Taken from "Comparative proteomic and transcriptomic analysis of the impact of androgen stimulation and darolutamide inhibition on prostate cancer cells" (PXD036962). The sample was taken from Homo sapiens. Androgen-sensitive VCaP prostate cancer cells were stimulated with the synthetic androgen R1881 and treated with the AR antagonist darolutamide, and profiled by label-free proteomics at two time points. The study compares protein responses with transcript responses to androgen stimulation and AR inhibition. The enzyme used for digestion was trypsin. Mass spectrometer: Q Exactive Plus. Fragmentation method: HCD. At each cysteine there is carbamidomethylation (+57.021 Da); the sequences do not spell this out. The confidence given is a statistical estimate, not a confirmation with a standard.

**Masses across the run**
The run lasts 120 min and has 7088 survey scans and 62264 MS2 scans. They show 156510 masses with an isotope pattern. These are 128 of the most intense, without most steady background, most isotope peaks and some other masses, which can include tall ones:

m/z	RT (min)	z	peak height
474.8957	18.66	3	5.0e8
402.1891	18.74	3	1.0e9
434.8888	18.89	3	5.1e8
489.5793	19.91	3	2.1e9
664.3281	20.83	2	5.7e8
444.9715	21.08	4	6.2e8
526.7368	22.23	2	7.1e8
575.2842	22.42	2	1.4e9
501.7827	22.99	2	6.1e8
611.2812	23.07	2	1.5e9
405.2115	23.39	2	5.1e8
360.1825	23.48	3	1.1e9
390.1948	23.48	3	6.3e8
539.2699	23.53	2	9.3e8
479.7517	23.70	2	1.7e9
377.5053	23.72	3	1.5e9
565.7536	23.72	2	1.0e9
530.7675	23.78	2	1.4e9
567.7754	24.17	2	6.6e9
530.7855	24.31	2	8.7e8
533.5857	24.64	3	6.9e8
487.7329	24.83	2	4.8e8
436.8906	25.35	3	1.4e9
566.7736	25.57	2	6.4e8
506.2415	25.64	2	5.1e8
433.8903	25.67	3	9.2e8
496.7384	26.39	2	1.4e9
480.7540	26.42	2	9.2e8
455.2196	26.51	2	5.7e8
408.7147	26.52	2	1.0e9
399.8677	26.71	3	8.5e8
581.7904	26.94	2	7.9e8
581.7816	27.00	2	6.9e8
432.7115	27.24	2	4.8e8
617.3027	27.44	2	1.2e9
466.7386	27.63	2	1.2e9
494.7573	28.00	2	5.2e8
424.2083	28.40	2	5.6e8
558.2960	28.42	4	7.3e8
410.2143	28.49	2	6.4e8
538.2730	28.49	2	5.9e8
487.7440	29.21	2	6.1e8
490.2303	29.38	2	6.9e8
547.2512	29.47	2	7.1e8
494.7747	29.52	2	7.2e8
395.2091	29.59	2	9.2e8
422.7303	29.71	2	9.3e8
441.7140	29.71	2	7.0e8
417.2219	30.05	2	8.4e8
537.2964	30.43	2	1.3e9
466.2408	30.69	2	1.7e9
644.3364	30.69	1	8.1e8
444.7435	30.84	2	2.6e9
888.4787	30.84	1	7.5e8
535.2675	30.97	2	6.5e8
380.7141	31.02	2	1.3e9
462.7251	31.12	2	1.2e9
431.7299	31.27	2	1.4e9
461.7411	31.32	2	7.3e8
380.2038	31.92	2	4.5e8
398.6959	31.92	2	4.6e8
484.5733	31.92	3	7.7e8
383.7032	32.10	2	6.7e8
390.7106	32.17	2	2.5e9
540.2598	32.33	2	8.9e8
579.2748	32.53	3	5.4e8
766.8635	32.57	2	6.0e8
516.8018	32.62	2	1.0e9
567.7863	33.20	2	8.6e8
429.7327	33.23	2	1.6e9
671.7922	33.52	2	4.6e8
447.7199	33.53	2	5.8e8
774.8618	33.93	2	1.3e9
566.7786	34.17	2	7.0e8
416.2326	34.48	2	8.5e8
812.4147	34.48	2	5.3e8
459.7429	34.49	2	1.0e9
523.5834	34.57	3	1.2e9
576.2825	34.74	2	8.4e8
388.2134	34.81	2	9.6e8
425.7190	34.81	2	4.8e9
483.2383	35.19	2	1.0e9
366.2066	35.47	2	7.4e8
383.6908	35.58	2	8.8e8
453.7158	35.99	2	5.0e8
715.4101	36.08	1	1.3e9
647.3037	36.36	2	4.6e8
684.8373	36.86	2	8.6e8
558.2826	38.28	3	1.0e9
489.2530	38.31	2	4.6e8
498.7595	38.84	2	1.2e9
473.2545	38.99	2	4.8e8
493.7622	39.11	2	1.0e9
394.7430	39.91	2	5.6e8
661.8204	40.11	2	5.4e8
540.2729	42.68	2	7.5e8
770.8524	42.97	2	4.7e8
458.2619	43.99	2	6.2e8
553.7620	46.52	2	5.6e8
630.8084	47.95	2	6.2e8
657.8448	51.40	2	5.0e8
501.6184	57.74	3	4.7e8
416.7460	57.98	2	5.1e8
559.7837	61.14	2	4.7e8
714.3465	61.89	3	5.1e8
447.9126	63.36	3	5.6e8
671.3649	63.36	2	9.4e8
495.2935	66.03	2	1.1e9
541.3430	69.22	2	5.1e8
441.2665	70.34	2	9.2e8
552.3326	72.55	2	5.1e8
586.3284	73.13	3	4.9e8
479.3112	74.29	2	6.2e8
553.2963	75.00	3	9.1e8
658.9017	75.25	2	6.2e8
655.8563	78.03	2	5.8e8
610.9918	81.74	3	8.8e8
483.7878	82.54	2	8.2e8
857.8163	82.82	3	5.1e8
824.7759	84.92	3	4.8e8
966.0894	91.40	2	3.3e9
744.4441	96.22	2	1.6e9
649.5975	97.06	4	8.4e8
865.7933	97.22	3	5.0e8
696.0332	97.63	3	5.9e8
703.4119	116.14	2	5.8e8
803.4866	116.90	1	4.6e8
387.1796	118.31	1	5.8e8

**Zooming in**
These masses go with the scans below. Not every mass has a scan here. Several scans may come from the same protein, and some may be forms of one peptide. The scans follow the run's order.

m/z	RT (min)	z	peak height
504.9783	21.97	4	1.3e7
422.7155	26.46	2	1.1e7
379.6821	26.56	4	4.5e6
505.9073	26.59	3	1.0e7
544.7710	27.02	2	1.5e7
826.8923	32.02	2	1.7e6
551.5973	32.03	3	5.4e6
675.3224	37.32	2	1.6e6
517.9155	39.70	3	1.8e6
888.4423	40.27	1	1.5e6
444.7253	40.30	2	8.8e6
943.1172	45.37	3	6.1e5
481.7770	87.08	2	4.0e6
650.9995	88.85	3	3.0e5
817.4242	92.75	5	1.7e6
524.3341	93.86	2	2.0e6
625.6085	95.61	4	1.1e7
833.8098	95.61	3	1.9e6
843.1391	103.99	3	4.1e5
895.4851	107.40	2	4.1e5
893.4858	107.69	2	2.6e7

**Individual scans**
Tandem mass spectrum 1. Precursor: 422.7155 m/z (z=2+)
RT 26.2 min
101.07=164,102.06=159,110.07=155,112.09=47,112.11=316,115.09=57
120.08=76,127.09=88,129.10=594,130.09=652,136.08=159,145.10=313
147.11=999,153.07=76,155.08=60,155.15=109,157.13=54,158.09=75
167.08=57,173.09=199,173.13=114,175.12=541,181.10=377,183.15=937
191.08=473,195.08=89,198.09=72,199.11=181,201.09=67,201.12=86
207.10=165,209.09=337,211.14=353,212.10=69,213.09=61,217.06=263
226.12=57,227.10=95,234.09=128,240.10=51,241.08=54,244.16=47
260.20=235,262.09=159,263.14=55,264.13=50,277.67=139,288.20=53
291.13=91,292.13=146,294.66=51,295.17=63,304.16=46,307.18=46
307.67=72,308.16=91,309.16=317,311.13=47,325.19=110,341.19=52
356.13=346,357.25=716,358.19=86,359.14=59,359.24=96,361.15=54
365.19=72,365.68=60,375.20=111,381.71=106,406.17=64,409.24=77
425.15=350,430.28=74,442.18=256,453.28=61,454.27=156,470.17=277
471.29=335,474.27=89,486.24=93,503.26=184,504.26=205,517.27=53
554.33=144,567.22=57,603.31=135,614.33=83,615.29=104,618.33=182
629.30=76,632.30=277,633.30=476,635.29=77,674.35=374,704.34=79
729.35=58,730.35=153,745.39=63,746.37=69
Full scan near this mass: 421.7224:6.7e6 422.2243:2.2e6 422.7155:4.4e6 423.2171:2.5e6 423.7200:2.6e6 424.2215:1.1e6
Fragment ions:
102.06,a1
129.10,y1-H2O
130.09,y1-NH3
147.11,y1
199.11,a2
209.09,b2-H2O
227.10,b2
260.20,y2
325.19,internal NPI
356.13,b3-H2O
357.25,y3
358.19,y6++
359.14,internal PM[+15.9949]N
453.28,y4-H2O
454.27,y4-NH3
470.17,b4-H2O
471.29,y4
554.33,y5-CH4SO
567.22,b5-H2O
Proposed sequence: EPM[+15.9949]NPIK
Conf.: firm

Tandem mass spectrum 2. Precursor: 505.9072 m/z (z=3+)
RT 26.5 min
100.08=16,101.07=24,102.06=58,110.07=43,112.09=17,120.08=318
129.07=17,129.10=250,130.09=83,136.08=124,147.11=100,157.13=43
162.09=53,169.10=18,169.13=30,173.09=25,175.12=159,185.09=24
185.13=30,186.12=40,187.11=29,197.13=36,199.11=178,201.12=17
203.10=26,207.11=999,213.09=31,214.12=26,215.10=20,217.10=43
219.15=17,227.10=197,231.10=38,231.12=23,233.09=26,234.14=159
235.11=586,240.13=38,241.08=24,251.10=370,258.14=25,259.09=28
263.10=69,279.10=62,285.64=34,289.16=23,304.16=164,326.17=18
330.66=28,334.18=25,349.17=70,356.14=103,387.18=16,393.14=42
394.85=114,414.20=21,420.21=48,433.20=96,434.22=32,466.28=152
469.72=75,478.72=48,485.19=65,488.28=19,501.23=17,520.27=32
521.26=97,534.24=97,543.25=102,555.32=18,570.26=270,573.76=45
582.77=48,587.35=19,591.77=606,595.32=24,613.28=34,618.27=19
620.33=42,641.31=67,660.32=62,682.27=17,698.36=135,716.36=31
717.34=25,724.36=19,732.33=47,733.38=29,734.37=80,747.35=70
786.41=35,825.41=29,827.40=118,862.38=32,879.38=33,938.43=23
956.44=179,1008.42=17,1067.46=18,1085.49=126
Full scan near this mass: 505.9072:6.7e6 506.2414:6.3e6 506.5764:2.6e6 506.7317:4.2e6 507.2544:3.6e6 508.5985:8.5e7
Fragment ions:
102.06,E immonium
110.07,H immonium
112.09,R-NH3 immonium
120.08,F immonium
169.13,internal VP-CO
175.12,y1
197.13,internal VP
199.11,internal PE-CO
207.11,a2
217.10,b2-H2O
227.10,internal PE
231.10,internal EE-CO
235.11,b2
240.13,internal EK-H2O
241.08,internal EE-H2O
258.14,internal EK
259.09,internal EE
285.64,y4++
304.16,y2
326.17,internal VPE
334.18,b3
356.14,internal PEE
387.18,internal EEK
394.85,y9+++
414.20,y6++
433.20,y3
469.72,y7-H2O++
478.72,y7++
485.19,internal PEEE
534.24,y8-H2O++
543.25,y8++
570.26,y4
582.77,y9-H2O++
591.77,y9++
613.28,internal PEEEK
641.31,y10++
698.36,y5
827.40,y6
938.43,y7-H2O
956.44,y7
1067.46,y8-H2O
1085.49,y8
Proposed sequence: SFVPEEEKHEER
Conf.: firm
Likely also present: FDSPESAEK (2+), giving y1 147.11, b2 263.10, y4 434.22, y6 660.32, y7 747.35, y8 862.38

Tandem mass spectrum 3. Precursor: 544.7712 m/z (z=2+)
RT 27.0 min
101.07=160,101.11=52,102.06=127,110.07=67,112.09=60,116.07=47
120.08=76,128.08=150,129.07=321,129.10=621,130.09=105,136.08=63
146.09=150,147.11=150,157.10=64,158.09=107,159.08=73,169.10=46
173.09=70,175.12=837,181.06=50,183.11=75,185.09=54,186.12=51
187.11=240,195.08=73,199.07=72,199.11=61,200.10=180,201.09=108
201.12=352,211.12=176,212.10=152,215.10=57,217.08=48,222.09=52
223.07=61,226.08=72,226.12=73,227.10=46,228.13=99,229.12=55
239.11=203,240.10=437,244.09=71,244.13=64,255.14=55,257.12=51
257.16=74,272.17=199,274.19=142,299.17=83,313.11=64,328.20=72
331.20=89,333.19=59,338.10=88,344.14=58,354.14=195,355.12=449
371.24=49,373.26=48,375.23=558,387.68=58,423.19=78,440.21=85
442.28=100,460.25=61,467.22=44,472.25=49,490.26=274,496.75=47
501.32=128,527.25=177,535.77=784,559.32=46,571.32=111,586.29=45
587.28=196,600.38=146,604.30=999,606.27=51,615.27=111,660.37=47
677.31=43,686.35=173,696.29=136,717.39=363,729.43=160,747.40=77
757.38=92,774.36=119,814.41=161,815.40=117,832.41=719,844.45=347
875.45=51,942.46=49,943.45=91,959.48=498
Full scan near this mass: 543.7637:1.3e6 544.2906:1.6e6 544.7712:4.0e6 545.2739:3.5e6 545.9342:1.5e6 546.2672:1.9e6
Fragment ions:
101.07,a1
112.09,R-NH3 immonium
158.09,y1-NH3
175.12,y1
183.11,internal TV-H2O
199.07,internal DT-H2O
201.12,internal TV
217.08,internal DT
228.13,internal IN
229.12,internal DI
239.11,b2-H2O
240.10,b2-NH3
244.09,internal QD
257.12,b2
257.16,y2-NH3
274.19,y2
354.14,b3-H2O
355.12,b3-NH3
375.23,y3
467.22,b4-H2O
472.25,y4-H2O
490.26,y4
535.77,p-H2O++
586.29,y5-H2O
587.28,y5-NH3
604.30,y5
696.29,b6-H2O
717.39,y6
814.41,y7-H2O
832.41,y7
942.46,y8-H2O
943.45,y8-NH3
Proposed sequence: QQDINDTVR
Conf.: firm

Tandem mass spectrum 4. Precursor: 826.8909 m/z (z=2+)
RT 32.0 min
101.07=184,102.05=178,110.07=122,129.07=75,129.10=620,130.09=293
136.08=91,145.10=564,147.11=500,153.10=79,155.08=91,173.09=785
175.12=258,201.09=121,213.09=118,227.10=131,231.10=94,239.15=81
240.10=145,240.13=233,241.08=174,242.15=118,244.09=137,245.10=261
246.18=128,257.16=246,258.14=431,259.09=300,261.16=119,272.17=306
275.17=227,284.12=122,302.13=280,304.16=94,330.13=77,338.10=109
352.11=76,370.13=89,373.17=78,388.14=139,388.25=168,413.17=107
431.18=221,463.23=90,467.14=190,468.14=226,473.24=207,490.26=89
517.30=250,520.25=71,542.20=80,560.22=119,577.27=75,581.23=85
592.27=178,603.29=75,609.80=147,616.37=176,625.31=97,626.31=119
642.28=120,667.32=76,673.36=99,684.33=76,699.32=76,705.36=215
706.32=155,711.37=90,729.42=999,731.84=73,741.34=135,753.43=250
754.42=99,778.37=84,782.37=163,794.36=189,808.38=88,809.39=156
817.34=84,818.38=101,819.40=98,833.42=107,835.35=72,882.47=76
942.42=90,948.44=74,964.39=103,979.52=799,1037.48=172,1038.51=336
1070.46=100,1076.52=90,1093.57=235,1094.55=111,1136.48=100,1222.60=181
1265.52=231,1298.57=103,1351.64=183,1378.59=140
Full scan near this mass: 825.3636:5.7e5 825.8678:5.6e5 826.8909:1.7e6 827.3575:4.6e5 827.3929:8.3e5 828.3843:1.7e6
Fragment ions:
101.07,Q immonium
102.05,E immonium
110.07,H immonium
129.10,y1-H2O
130.09,y1-NH3
145.10,a2
147.11,y1
155.08,b2-H2O
173.09,b2
201.09,internal AE
227.10,internal PE
231.10,internal EE-CO
241.08,internal EE-H2O
242.15,internal IQ
244.09,internal EN
257.16,y2-H2O
258.14,y2-NH3
259.09,internal EE
275.17,y2
284.12,b3-H2O
302.13,b3
330.13,internal AEE
370.13,internal EEE-H2O
388.14,internal EEE
388.25,y3
413.17,b4-H2O
431.18,b4
463.23,internal PEHV
490.26,y8++
517.30,y4
542.20,b5-H2O
560.22,b5
592.27,internal PEHVE
603.29,y10-NH3++
616.37,y5
667.32,y11-H2O++
705.36,internal PEHVEI
731.84,y12-H2O++
753.43,y6
818.38,p-NH3++
882.47,y7
979.52,y8
1076.52,y9-NH3
1093.57,y9
1136.48,b10
1222.60,y10
1265.52,b11
1351.64,y11
1378.59,b12
Proposed sequence: TAEEENPEHVEIQK
Conf.: firm

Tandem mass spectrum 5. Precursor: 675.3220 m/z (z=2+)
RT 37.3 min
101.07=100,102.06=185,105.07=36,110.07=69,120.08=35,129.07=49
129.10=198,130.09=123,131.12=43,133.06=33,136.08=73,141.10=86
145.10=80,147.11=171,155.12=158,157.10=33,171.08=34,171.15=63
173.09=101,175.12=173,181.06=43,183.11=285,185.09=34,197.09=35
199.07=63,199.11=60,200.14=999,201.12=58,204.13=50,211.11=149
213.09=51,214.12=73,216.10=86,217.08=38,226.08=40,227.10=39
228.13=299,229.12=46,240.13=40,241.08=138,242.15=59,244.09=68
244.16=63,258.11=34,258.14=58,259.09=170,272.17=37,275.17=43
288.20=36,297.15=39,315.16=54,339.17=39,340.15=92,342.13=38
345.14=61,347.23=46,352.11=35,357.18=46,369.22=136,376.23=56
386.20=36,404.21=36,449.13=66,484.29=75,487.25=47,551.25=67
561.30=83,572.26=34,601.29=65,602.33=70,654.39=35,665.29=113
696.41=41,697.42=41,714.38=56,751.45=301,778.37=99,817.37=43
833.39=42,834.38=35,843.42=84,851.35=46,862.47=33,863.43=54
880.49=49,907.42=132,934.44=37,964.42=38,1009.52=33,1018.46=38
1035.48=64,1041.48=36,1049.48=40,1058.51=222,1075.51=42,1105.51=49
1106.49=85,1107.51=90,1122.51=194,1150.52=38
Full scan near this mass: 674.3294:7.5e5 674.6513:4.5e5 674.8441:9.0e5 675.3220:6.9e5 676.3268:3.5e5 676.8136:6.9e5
Fragment ions:
101.07,Q immonium
102.06,E immonium
129.10,y1-H2O
130.09,y1-NH3
147.11,y1
200.14,a2
211.11,b2-NH3
228.13,b2
258.14,y2-NH3
275.17,y2
297.15,b3-H2O
315.16,b3
339.17,internal ELN-H2O
345.14,internal SQE
357.18,internal ELN
386.20,y3-H2O
404.21,y3
487.25,y4-CH4SO
551.25,y4
572.26,b5
601.29,y5-CH4SO
665.29,y5
714.38,y6-CH4SO
778.37,y6
843.42,y7-CH4SO
907.42,y7
1018.46,y8-NH3
1035.48,y8
1058.51,y9-CH4SO
1122.51,y9
Proposed sequence: NISQELNM[+15.9949]EQK
Conf.: firm

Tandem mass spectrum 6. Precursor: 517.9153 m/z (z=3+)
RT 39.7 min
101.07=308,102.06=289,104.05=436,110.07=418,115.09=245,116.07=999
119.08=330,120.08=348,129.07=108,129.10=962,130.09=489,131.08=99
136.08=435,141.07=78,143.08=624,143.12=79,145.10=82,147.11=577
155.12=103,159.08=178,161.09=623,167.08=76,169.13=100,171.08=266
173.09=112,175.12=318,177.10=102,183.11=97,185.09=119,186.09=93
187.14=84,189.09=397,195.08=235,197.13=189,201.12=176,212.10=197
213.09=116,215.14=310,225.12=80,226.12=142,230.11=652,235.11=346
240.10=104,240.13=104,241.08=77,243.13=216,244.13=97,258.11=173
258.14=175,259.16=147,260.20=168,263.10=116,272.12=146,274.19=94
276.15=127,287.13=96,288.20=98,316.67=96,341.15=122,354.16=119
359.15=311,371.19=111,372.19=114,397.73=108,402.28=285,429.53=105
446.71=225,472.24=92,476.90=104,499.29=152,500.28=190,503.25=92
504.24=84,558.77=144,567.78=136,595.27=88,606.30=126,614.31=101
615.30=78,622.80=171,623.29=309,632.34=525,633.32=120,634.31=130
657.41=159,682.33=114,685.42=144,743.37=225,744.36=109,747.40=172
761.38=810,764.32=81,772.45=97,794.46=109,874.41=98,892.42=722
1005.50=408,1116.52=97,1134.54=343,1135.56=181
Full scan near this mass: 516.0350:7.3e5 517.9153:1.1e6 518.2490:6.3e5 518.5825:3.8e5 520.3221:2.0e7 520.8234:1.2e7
Fragment ions:
101.07,Q immonium
102.06,E immonium
104.05,M immonium
129.10,y1-H2O
130.09,y1-NH3
147.11,y1
161.09,a2
171.08,b2-H2O
189.09,b2
259.16,y4++
272.12,b3-H2O
316.67,y5++
341.15,internal TQE-H2O
359.15,internal TQE
371.19,internal QEL
372.19,y6-H2O++
402.28,y3
446.71,y7++
472.24,internal TQEL
500.28,y4-NH3
503.25,y8++
558.77,y9-H2O++
567.78,y9++
622.80,y10-H2O++
623.29,y10-NH3++
632.34,y5
682.33,y11++
743.37,y6-H2O
744.36,y6-NH3
761.38,y6
874.41,y7-H2O
892.42,y7
1005.50,y8
1134.54,y9
Proposed sequence: STTQELMEDDRVK
Conf.: firm

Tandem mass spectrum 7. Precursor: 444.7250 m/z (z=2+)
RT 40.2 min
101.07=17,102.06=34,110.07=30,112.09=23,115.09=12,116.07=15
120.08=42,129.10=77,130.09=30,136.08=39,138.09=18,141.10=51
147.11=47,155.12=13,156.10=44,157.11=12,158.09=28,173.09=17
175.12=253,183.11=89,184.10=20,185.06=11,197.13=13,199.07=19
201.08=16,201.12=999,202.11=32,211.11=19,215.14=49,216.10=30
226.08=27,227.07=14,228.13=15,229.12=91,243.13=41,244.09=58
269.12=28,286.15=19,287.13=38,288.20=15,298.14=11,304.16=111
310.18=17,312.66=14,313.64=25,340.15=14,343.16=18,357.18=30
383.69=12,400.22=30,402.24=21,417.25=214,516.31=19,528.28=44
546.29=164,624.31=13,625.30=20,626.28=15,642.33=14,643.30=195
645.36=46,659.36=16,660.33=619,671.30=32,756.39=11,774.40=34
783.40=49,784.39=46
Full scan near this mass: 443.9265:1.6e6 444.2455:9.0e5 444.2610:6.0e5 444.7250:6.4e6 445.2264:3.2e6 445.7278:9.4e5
Fragment ions:
102.06,E immonium
112.09,R-NH3 immonium
157.11,y1-H2O
158.09,y1-NH3
175.12,y1
216.10,a2
226.08,b2-H2O
227.07,b2-NH3
244.09,b2
288.20,y2
340.15,b3-NH3
357.18,b3
400.22,y3-NH3
417.25,y3
645.36,y5
756.39,y6-H2O
774.40,y6
Proposed sequence: NEIDELR
Conf.: good

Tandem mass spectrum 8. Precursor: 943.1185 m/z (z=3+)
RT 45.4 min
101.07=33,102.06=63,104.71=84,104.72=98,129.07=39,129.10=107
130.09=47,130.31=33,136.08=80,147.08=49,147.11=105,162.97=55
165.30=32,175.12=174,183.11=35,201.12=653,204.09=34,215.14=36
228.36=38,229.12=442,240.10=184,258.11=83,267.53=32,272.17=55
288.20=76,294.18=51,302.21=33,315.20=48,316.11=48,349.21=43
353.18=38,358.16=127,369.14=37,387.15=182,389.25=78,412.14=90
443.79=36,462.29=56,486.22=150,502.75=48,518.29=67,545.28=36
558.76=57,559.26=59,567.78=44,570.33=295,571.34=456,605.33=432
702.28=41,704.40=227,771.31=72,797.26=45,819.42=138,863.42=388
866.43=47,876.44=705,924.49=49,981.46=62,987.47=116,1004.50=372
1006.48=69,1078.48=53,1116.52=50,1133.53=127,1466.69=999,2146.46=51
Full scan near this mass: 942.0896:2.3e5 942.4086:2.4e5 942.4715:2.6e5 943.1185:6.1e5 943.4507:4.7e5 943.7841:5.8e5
Fragment ions: -
Proposed sequence: none found

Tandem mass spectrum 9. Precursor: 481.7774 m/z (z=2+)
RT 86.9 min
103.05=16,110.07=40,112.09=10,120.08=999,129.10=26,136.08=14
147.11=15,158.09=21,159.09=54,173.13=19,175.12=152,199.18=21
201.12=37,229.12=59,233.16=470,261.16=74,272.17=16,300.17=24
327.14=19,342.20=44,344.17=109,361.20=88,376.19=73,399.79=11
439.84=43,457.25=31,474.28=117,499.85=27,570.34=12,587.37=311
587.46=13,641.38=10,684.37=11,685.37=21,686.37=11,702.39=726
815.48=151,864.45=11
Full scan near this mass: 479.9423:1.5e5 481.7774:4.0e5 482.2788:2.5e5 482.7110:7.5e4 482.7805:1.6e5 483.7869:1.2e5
Fragment ions:
112.09,R-NH3 immonium
120.08,F immonium
158.09,y1-NH3
159.09,W immonium
175.12,y1
201.12,internal LD-CO
229.12,internal LD
233.16,a2
261.16,b2
272.17,internal LW-CO
300.17,internal LW
342.20,internal LDL
344.17,y2-NH3
361.20,y2
376.19,b3
457.25,y3-NH3
474.28,y3
570.34,y4-NH3
587.37,y4
685.37,y5-NH3
702.39,y5
815.48,y6
Proposed sequence: FLDLLWR
Conf.: firm

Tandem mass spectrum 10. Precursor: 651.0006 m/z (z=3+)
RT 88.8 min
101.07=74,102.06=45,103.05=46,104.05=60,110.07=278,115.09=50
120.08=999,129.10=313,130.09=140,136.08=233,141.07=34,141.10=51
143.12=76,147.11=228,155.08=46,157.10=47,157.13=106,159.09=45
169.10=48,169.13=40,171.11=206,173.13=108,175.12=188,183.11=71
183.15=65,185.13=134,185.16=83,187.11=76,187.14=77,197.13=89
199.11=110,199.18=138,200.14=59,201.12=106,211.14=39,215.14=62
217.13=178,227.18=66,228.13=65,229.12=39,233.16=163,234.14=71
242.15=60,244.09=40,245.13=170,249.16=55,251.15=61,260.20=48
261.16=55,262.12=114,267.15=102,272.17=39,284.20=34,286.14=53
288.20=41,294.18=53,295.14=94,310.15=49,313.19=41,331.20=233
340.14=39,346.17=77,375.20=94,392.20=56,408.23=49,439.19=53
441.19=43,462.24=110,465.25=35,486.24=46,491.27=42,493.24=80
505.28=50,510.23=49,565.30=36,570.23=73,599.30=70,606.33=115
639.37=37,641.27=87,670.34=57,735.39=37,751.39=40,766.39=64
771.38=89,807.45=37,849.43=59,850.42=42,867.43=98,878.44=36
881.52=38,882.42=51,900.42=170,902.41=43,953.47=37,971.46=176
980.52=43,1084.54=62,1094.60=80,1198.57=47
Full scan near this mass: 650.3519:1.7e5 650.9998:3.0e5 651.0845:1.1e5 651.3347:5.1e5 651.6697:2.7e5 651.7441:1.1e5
Fragment ions:
102.06,E immonium
104.05,M immonium
110.07,H immonium
120.08,F immonium
129.10,y1-H2O
130.09,y1-NH3
147.11,y1
157.10,y3-H2O++
157.13,internal LA-CO
171.11,a2
185.13,internal LA
199.11,b2
200.14,internal NL-CO
217.13,internal PF-CO
228.13,internal NL
233.16,internal FI-CO
234.14,y2
245.13,internal PF
261.16,internal FI
262.12,internal FN
267.15,internal FF-CO
295.14,internal FF
310.15,internal TAH
313.19,y3-H2O
331.20,y3
340.14,internal AHM
346.17,b3
375.20,internal IFN
392.20,internal PFF
408.23,internal FFI
439.19,internal ETAH
441.19,internal TAHM
462.24,y4
465.25,a4
486.24,y9++
493.24,b4
505.28,internal PFFI
599.30,y5
606.33,b5
670.34,y6
735.39,b6-H2O
766.39,internal PFFIFN
771.38,y7
849.43,b7-H2O
850.42,b7-NH3
867.43,b7
882.42,y8-H2O
900.42,y8
971.46,y9
980.52,b8
1084.54,y10
1198.57,y11
Proposed sequence: TPFFIFNLAETAHMPSK
Conf.: firm

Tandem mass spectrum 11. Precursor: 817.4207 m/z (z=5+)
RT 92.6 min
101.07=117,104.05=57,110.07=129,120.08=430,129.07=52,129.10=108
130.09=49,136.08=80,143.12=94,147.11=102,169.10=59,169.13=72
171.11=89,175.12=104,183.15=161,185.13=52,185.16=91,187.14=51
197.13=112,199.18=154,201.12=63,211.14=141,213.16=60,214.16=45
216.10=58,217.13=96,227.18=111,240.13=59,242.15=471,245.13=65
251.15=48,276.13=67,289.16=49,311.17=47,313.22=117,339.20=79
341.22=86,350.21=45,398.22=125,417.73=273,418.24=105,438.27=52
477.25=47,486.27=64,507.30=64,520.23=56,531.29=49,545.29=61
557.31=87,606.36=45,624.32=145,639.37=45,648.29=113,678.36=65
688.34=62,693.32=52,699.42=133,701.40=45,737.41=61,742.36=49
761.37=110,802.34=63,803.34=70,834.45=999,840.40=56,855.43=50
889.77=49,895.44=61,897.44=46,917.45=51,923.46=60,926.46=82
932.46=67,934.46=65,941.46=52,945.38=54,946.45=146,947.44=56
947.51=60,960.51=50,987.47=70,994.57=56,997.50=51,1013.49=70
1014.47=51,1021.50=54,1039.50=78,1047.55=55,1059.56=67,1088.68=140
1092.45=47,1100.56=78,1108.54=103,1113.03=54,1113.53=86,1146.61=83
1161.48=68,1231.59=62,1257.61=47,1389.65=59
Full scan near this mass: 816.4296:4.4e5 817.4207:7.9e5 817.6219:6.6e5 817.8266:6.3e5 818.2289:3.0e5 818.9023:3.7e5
Fragment ions:
101.07,a2
104.05,M immonium
110.07,H immonium
120.08,F immonium
129.07,b2
129.10,y1-H2O
130.09,y1-NH3
147.11,y1
214.16,a3
242.15,b3
313.22,a4
339.20,internal QIP
341.22,b4
417.73,y7++
477.25,y4
486.27,internal PLFQ
557.31,internal PLFQA
624.32,y5
688.34,internal PLFQAM
737.41,y6
834.45,y7
Proposed sequence: AGLVSPELHEQLLVAEQAVTGHHDPFSGSQIPLFQAMK picked at isotope +1
Conf.: speculative
Competing matches: AGLVSPELHEQ[+0.9840]LLVAEQAVTGHHDPFSGSQIPLFQAMK (speculative); AGLVSPELHEQLLVAEQAVTGHHDPFSGSQ[+0.9840]IPLFQAMK (speculative); AGLVSPELHEQLLVAEQ[+0.9840]AVTGHHDPFSGSQIPLFQAMK (speculative)

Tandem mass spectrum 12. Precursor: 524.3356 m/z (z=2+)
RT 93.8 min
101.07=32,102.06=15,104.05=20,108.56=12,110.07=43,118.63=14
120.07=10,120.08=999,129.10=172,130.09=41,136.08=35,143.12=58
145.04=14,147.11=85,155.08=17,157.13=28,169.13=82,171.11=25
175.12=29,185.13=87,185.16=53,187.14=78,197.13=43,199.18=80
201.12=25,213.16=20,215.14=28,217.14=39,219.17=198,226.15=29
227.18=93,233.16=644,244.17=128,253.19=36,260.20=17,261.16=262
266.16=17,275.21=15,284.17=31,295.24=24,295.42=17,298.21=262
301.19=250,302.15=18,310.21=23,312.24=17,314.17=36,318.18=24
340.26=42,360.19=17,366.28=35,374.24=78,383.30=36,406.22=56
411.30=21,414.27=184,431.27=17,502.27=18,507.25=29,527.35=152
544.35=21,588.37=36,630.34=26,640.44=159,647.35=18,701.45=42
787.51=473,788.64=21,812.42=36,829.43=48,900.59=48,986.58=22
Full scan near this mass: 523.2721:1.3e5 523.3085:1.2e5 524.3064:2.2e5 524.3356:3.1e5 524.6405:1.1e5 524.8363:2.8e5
Fragment ions:
120.08,F immonium
129.10,y1-H2O
130.09,y1-NH3
143.12,internal LG-CO
147.11,y1
155.08,internal GP
171.11,internal LG
199.18,internal IL-CO
226.15,y2-H2O
227.18,internal IL
233.16,a2
244.17,y2
261.16,b2
301.19,y3
340.26,internal ILL
374.24,internal LFI
414.27,y4
527.35,y5
640.44,y6
787.51,y7
900.59,y8
Proposed sequence: FLFILLGPK
Conf.: firm

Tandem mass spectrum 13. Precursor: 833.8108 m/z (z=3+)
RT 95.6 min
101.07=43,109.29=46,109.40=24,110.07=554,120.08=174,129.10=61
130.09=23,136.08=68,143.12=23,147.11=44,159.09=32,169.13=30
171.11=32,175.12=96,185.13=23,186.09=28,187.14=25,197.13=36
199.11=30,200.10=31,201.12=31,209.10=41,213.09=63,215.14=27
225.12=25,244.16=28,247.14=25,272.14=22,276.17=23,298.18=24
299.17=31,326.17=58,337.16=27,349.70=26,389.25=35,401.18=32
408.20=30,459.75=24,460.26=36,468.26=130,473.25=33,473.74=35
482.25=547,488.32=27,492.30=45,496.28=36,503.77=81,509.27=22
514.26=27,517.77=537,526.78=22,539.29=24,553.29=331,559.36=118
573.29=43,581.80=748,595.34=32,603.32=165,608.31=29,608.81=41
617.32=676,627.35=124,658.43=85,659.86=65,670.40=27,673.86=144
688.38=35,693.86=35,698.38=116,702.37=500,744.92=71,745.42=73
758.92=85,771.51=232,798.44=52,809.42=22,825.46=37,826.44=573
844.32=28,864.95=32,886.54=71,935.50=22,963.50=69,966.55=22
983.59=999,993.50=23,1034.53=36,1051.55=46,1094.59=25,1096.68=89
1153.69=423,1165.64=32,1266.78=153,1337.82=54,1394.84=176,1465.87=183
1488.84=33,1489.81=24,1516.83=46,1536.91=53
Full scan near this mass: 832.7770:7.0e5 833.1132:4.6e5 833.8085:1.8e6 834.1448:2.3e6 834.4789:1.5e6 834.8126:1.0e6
Fragment ions:
101.07,Q immonium
110.07,H immonium
143.12,internal LG-CO
171.11,internal LG
175.12,y1
185.13,internal LA
187.14,internal LT-CO
197.13,internal LT-H2O
200.10,internal AQ
209.10,internal HA
213.09,internal PD
215.14,internal LT
272.14,b2
276.17,y2
299.17,internal GALG
326.17,internal LPD
337.16,internal AQH
349.70,b6++
389.25,y3
401.18,b3
408.20,internal AQHA
473.25,b8-H2O++
473.74,b8-NH3++
482.25,b8++
488.32,y4
492.30,y9++
496.28,internal PDLVA
514.26,b4
517.77,b9++
553.29,b10++
559.36,y5
573.29,b11-NH3++
581.80,b11++
595.34,internal PDLVAV
608.81,b12-NH3++
617.32,b12++
627.35,b5
658.43,y6
673.86,b13++
693.86,b14-NH3++
698.38,b6
702.37,b14++
758.92,b15++
771.51,y7
798.44,a7
809.42,b7-NH3
826.44,b7
864.95,b17++
886.54,y8
963.50,b8
966.55,y9-NH3
983.59,y9
1034.53,b9
1096.68,y10
1153.69,y11
1266.78,y12
1337.82,y13
1394.84,y14
1465.87,y15
1516.83,b15
1536.91,y16
Proposed sequence: RDELLAQHAAGALGLPDLVAVLTR
Conf.: firm

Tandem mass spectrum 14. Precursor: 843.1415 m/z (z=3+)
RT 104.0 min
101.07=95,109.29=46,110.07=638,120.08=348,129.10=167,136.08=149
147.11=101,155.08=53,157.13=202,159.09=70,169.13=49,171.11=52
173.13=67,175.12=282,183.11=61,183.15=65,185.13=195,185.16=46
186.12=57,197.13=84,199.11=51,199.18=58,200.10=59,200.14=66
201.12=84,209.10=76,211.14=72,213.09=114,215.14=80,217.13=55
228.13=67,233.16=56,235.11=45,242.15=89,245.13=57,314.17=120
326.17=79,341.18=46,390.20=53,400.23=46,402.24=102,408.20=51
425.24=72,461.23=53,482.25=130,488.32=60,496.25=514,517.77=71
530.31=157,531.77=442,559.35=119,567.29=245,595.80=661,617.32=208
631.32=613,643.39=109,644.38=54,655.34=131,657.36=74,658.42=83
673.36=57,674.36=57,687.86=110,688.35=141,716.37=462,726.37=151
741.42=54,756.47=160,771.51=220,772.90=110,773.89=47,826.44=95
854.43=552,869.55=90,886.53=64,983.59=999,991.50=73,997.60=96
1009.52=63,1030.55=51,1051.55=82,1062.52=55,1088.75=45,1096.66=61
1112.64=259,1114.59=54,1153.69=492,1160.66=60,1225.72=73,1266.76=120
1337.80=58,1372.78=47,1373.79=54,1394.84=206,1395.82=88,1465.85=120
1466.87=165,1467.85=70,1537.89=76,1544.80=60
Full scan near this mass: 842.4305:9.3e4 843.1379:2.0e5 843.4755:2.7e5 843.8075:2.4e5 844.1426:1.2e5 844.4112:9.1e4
Compared with scan 13, the neutral mass is about 27.99 Da heavier. Shared peaks include scan 13's y8, y9, y10, y11, y12, y13, y14 and y15. Shifted by that mass, divided by the ion's charge: that scan's b5 to 655.34, b6 to 726.37, b7 to 854.43, b8 to 991.50, b8++ to 496.25.
Fragment ions:
101.07,Q immonium
110.07,H immonium
157.13,internal LA-CO
171.11,internal LG
175.12,y1
183.15,internal LP-CO
185.13,internal LA
186.12,y3-H2O++
197.13,internal LT-H2O
200.10,internal AQ
209.10,internal HA
211.14,internal LP
213.09,internal PD
215.14,internal LT
242.15,internal GAL
326.17,internal LPD
488.32,y4
496.25,b8++
531.77,b9++
559.35,y5
567.29,b10++
595.80,b11++
631.32,b12++
655.34,b5
658.42,y6
687.86,b13++
688.35,b13++ iso1
716.37,b14++
726.37,b6
771.51,y7
772.90,b15++
826.44,a7
854.43,b7
886.53,y8
983.59,y9
991.50,b8
1062.52,b9
1096.66,y10
1153.69,y11
1266.76,y12
1337.80,y13
1394.84,y14
1465.85,y15
1544.80,b15
Proposed sequence: [+27.9949]-RDELLAQHAAGALGLPDLVAVLTR
Conf.: tentative

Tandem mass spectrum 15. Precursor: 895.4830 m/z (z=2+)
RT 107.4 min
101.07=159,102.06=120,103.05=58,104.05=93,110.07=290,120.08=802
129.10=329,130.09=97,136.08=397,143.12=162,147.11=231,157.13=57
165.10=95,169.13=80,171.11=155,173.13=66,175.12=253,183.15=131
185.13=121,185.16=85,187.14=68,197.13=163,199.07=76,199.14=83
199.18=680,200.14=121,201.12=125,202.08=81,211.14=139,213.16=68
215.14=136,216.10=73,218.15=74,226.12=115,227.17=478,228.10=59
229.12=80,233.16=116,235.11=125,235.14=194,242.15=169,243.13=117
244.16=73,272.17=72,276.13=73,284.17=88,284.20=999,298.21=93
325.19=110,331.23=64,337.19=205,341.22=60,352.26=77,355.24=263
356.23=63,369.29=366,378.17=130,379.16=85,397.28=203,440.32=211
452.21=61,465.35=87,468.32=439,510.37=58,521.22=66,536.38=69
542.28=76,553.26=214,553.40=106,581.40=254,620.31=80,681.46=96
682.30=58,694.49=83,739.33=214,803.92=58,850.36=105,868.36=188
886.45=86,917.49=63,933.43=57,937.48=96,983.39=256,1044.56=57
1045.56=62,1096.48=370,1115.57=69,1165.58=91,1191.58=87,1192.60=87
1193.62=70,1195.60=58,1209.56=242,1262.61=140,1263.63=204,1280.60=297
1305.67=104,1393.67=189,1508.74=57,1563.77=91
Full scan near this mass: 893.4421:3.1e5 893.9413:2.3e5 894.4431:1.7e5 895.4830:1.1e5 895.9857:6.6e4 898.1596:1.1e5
Fragment ions:
102.06,E immonium
129.10,y1-H2O
130.09,y1-NH3
147.11,y1
199.18,a2
227.17,b2
284.20,b3
298.21,internal ILA
337.19,y2
369.29,a4
397.28,b4
452.21,y3
510.37,b5
553.26,y4
553.40,a6
581.40,b6
682.30,y5
694.49,b7
739.33,y6
850.36,y7-H2O
868.36,y7
983.39,y8
1096.48,y9
1209.56,y10
1262.61,y11-H2O
1280.60,y11
1393.67,y12
1563.77,y14
Proposed sequence: ILGILALIDEGETDW[+3.9949]K
Conf.: good

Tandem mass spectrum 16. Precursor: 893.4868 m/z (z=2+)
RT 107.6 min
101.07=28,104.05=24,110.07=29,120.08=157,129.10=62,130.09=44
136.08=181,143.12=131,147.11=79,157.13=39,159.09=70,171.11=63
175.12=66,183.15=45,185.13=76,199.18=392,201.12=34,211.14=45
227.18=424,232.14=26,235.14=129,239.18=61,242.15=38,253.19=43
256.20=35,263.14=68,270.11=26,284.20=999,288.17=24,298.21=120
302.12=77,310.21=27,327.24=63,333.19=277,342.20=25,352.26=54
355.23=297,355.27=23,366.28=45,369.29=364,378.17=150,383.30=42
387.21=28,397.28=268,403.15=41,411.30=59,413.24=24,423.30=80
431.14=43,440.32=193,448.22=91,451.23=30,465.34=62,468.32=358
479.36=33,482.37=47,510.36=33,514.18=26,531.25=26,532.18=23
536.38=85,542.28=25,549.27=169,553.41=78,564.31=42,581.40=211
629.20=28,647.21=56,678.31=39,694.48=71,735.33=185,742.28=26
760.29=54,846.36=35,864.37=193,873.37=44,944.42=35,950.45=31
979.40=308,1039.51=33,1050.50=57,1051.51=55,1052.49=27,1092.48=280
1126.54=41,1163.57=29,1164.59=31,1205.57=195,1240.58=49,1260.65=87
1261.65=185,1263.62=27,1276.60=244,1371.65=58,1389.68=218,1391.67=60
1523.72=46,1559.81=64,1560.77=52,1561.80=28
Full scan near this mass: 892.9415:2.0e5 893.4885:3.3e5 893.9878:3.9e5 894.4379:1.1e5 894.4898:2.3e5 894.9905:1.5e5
Relative to scan 15, the neutral mass is about 3.99 Da lighter. The peaks in common include that scan's b2, b3, b4, b5, b6, b7 and y1. Moved by the same mass: that scan's y2 to 333.19, y3 to 448.22, y4 to 549.27, y5 to 678.31, y6 to 735.33.
Fragment ions:
129.10,y1-H2O
130.09,y1-NH3
143.12,internal LG-CO
147.11,y1
157.13,internal LA-CO
159.09,W immonium
171.11,internal LG
185.13,internal LA
199.18,a2
227.18,b2
256.20,a3
284.20,b3
298.21,internal ILA
333.19,y2
342.20,internal LID
355.23,internal GILA
369.29,a4
397.28,b4
403.15,internal GETD
411.30,internal ILAL
413.24,internal ALID
431.14,internal DEGE
448.22,y3
482.37,a5
510.36,b5
531.25,y4-H2O
549.27,y4
553.41,a6
581.40,b6
678.31,y5
694.48,b7
735.33,y6
846.36,y7-H2O
864.37,y7
979.40,y8
1092.48,y9
1205.57,y10
1276.60,y11
1389.68,y12
1559.81,y14
Proposed sequence: ILGILALIDEGETDWK
Conf.: firm

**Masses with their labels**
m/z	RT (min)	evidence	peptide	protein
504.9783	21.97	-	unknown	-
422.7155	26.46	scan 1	EPM[+15.9949]NPIK	PPA2
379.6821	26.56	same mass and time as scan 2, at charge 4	SFVPEEEKHEER	PHF14
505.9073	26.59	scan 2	SFVPEEEKHEER	PHF14
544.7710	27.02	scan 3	QQDINDTVR	MTERF4
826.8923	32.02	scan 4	TAEEENPEHVEIQK	MPHOSPH10
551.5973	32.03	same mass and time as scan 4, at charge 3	TAEEENPEHVEIQK	MPHOSPH10
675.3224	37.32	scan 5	NISQELNM[+15.9949]EQK	PHF14
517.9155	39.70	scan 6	STTQELMEDDRVK	EPPK1
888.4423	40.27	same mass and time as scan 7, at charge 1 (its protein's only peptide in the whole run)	NEIDELR	MTCL3 (rests on one peptide)
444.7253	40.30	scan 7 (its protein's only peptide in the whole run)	NEIDELR	MTCL3 (rests on one peptide)
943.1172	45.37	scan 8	unknown	-
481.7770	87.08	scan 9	FLDLLWR	DOLPP1
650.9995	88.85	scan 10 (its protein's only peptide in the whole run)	TPFFIFNLAETAHMPSK	TMEM260 (rests on one peptide)
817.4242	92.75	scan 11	AGLVSPELHEQLLVAEQAVTGHHDPFSGSQIPLFQAMK picked at isotope +1 (only a guess)	EPPK1, if the peptide is right
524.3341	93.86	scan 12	FLFILLGPK	SLC4A4
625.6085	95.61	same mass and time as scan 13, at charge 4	RDELLAQHAAGALGLPDLVAVLTR	EPPK1
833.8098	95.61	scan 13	RDELLAQHAAGALGLPDLVAVLTR	EPPK1
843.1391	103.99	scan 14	[+27.9949]-RDELLAQHAAGALGLPDLVAVLTR (uncertain)	EPPK1, if the peptide is right
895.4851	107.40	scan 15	ILGILALIDEGETDW[+3.9949]K	PPA2
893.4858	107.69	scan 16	ILGILALIDEGETDWK	PPA2

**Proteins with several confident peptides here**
- Scans 1, 15 and 16: 2 peptides of Inorganic pyrophosphatase 2, mitochondrial (PPA2, Q9H2U2). These scans cover residues 112-118 and 188-203 of its 334 residues.
- Scans 2 and 5: 2 peptides of PHD finger protein 14 (PHF14, O94880). These scans cover residues 835-846 and 934-944 of its 948 residues.
- Scans 6 and 13: 2 peptides of Epiplakin (EPPK1, P58107). These scans cover residues 2205-2217 and 2673-2696 of its 5088 residues. Scans 11 and 14 may belong here too.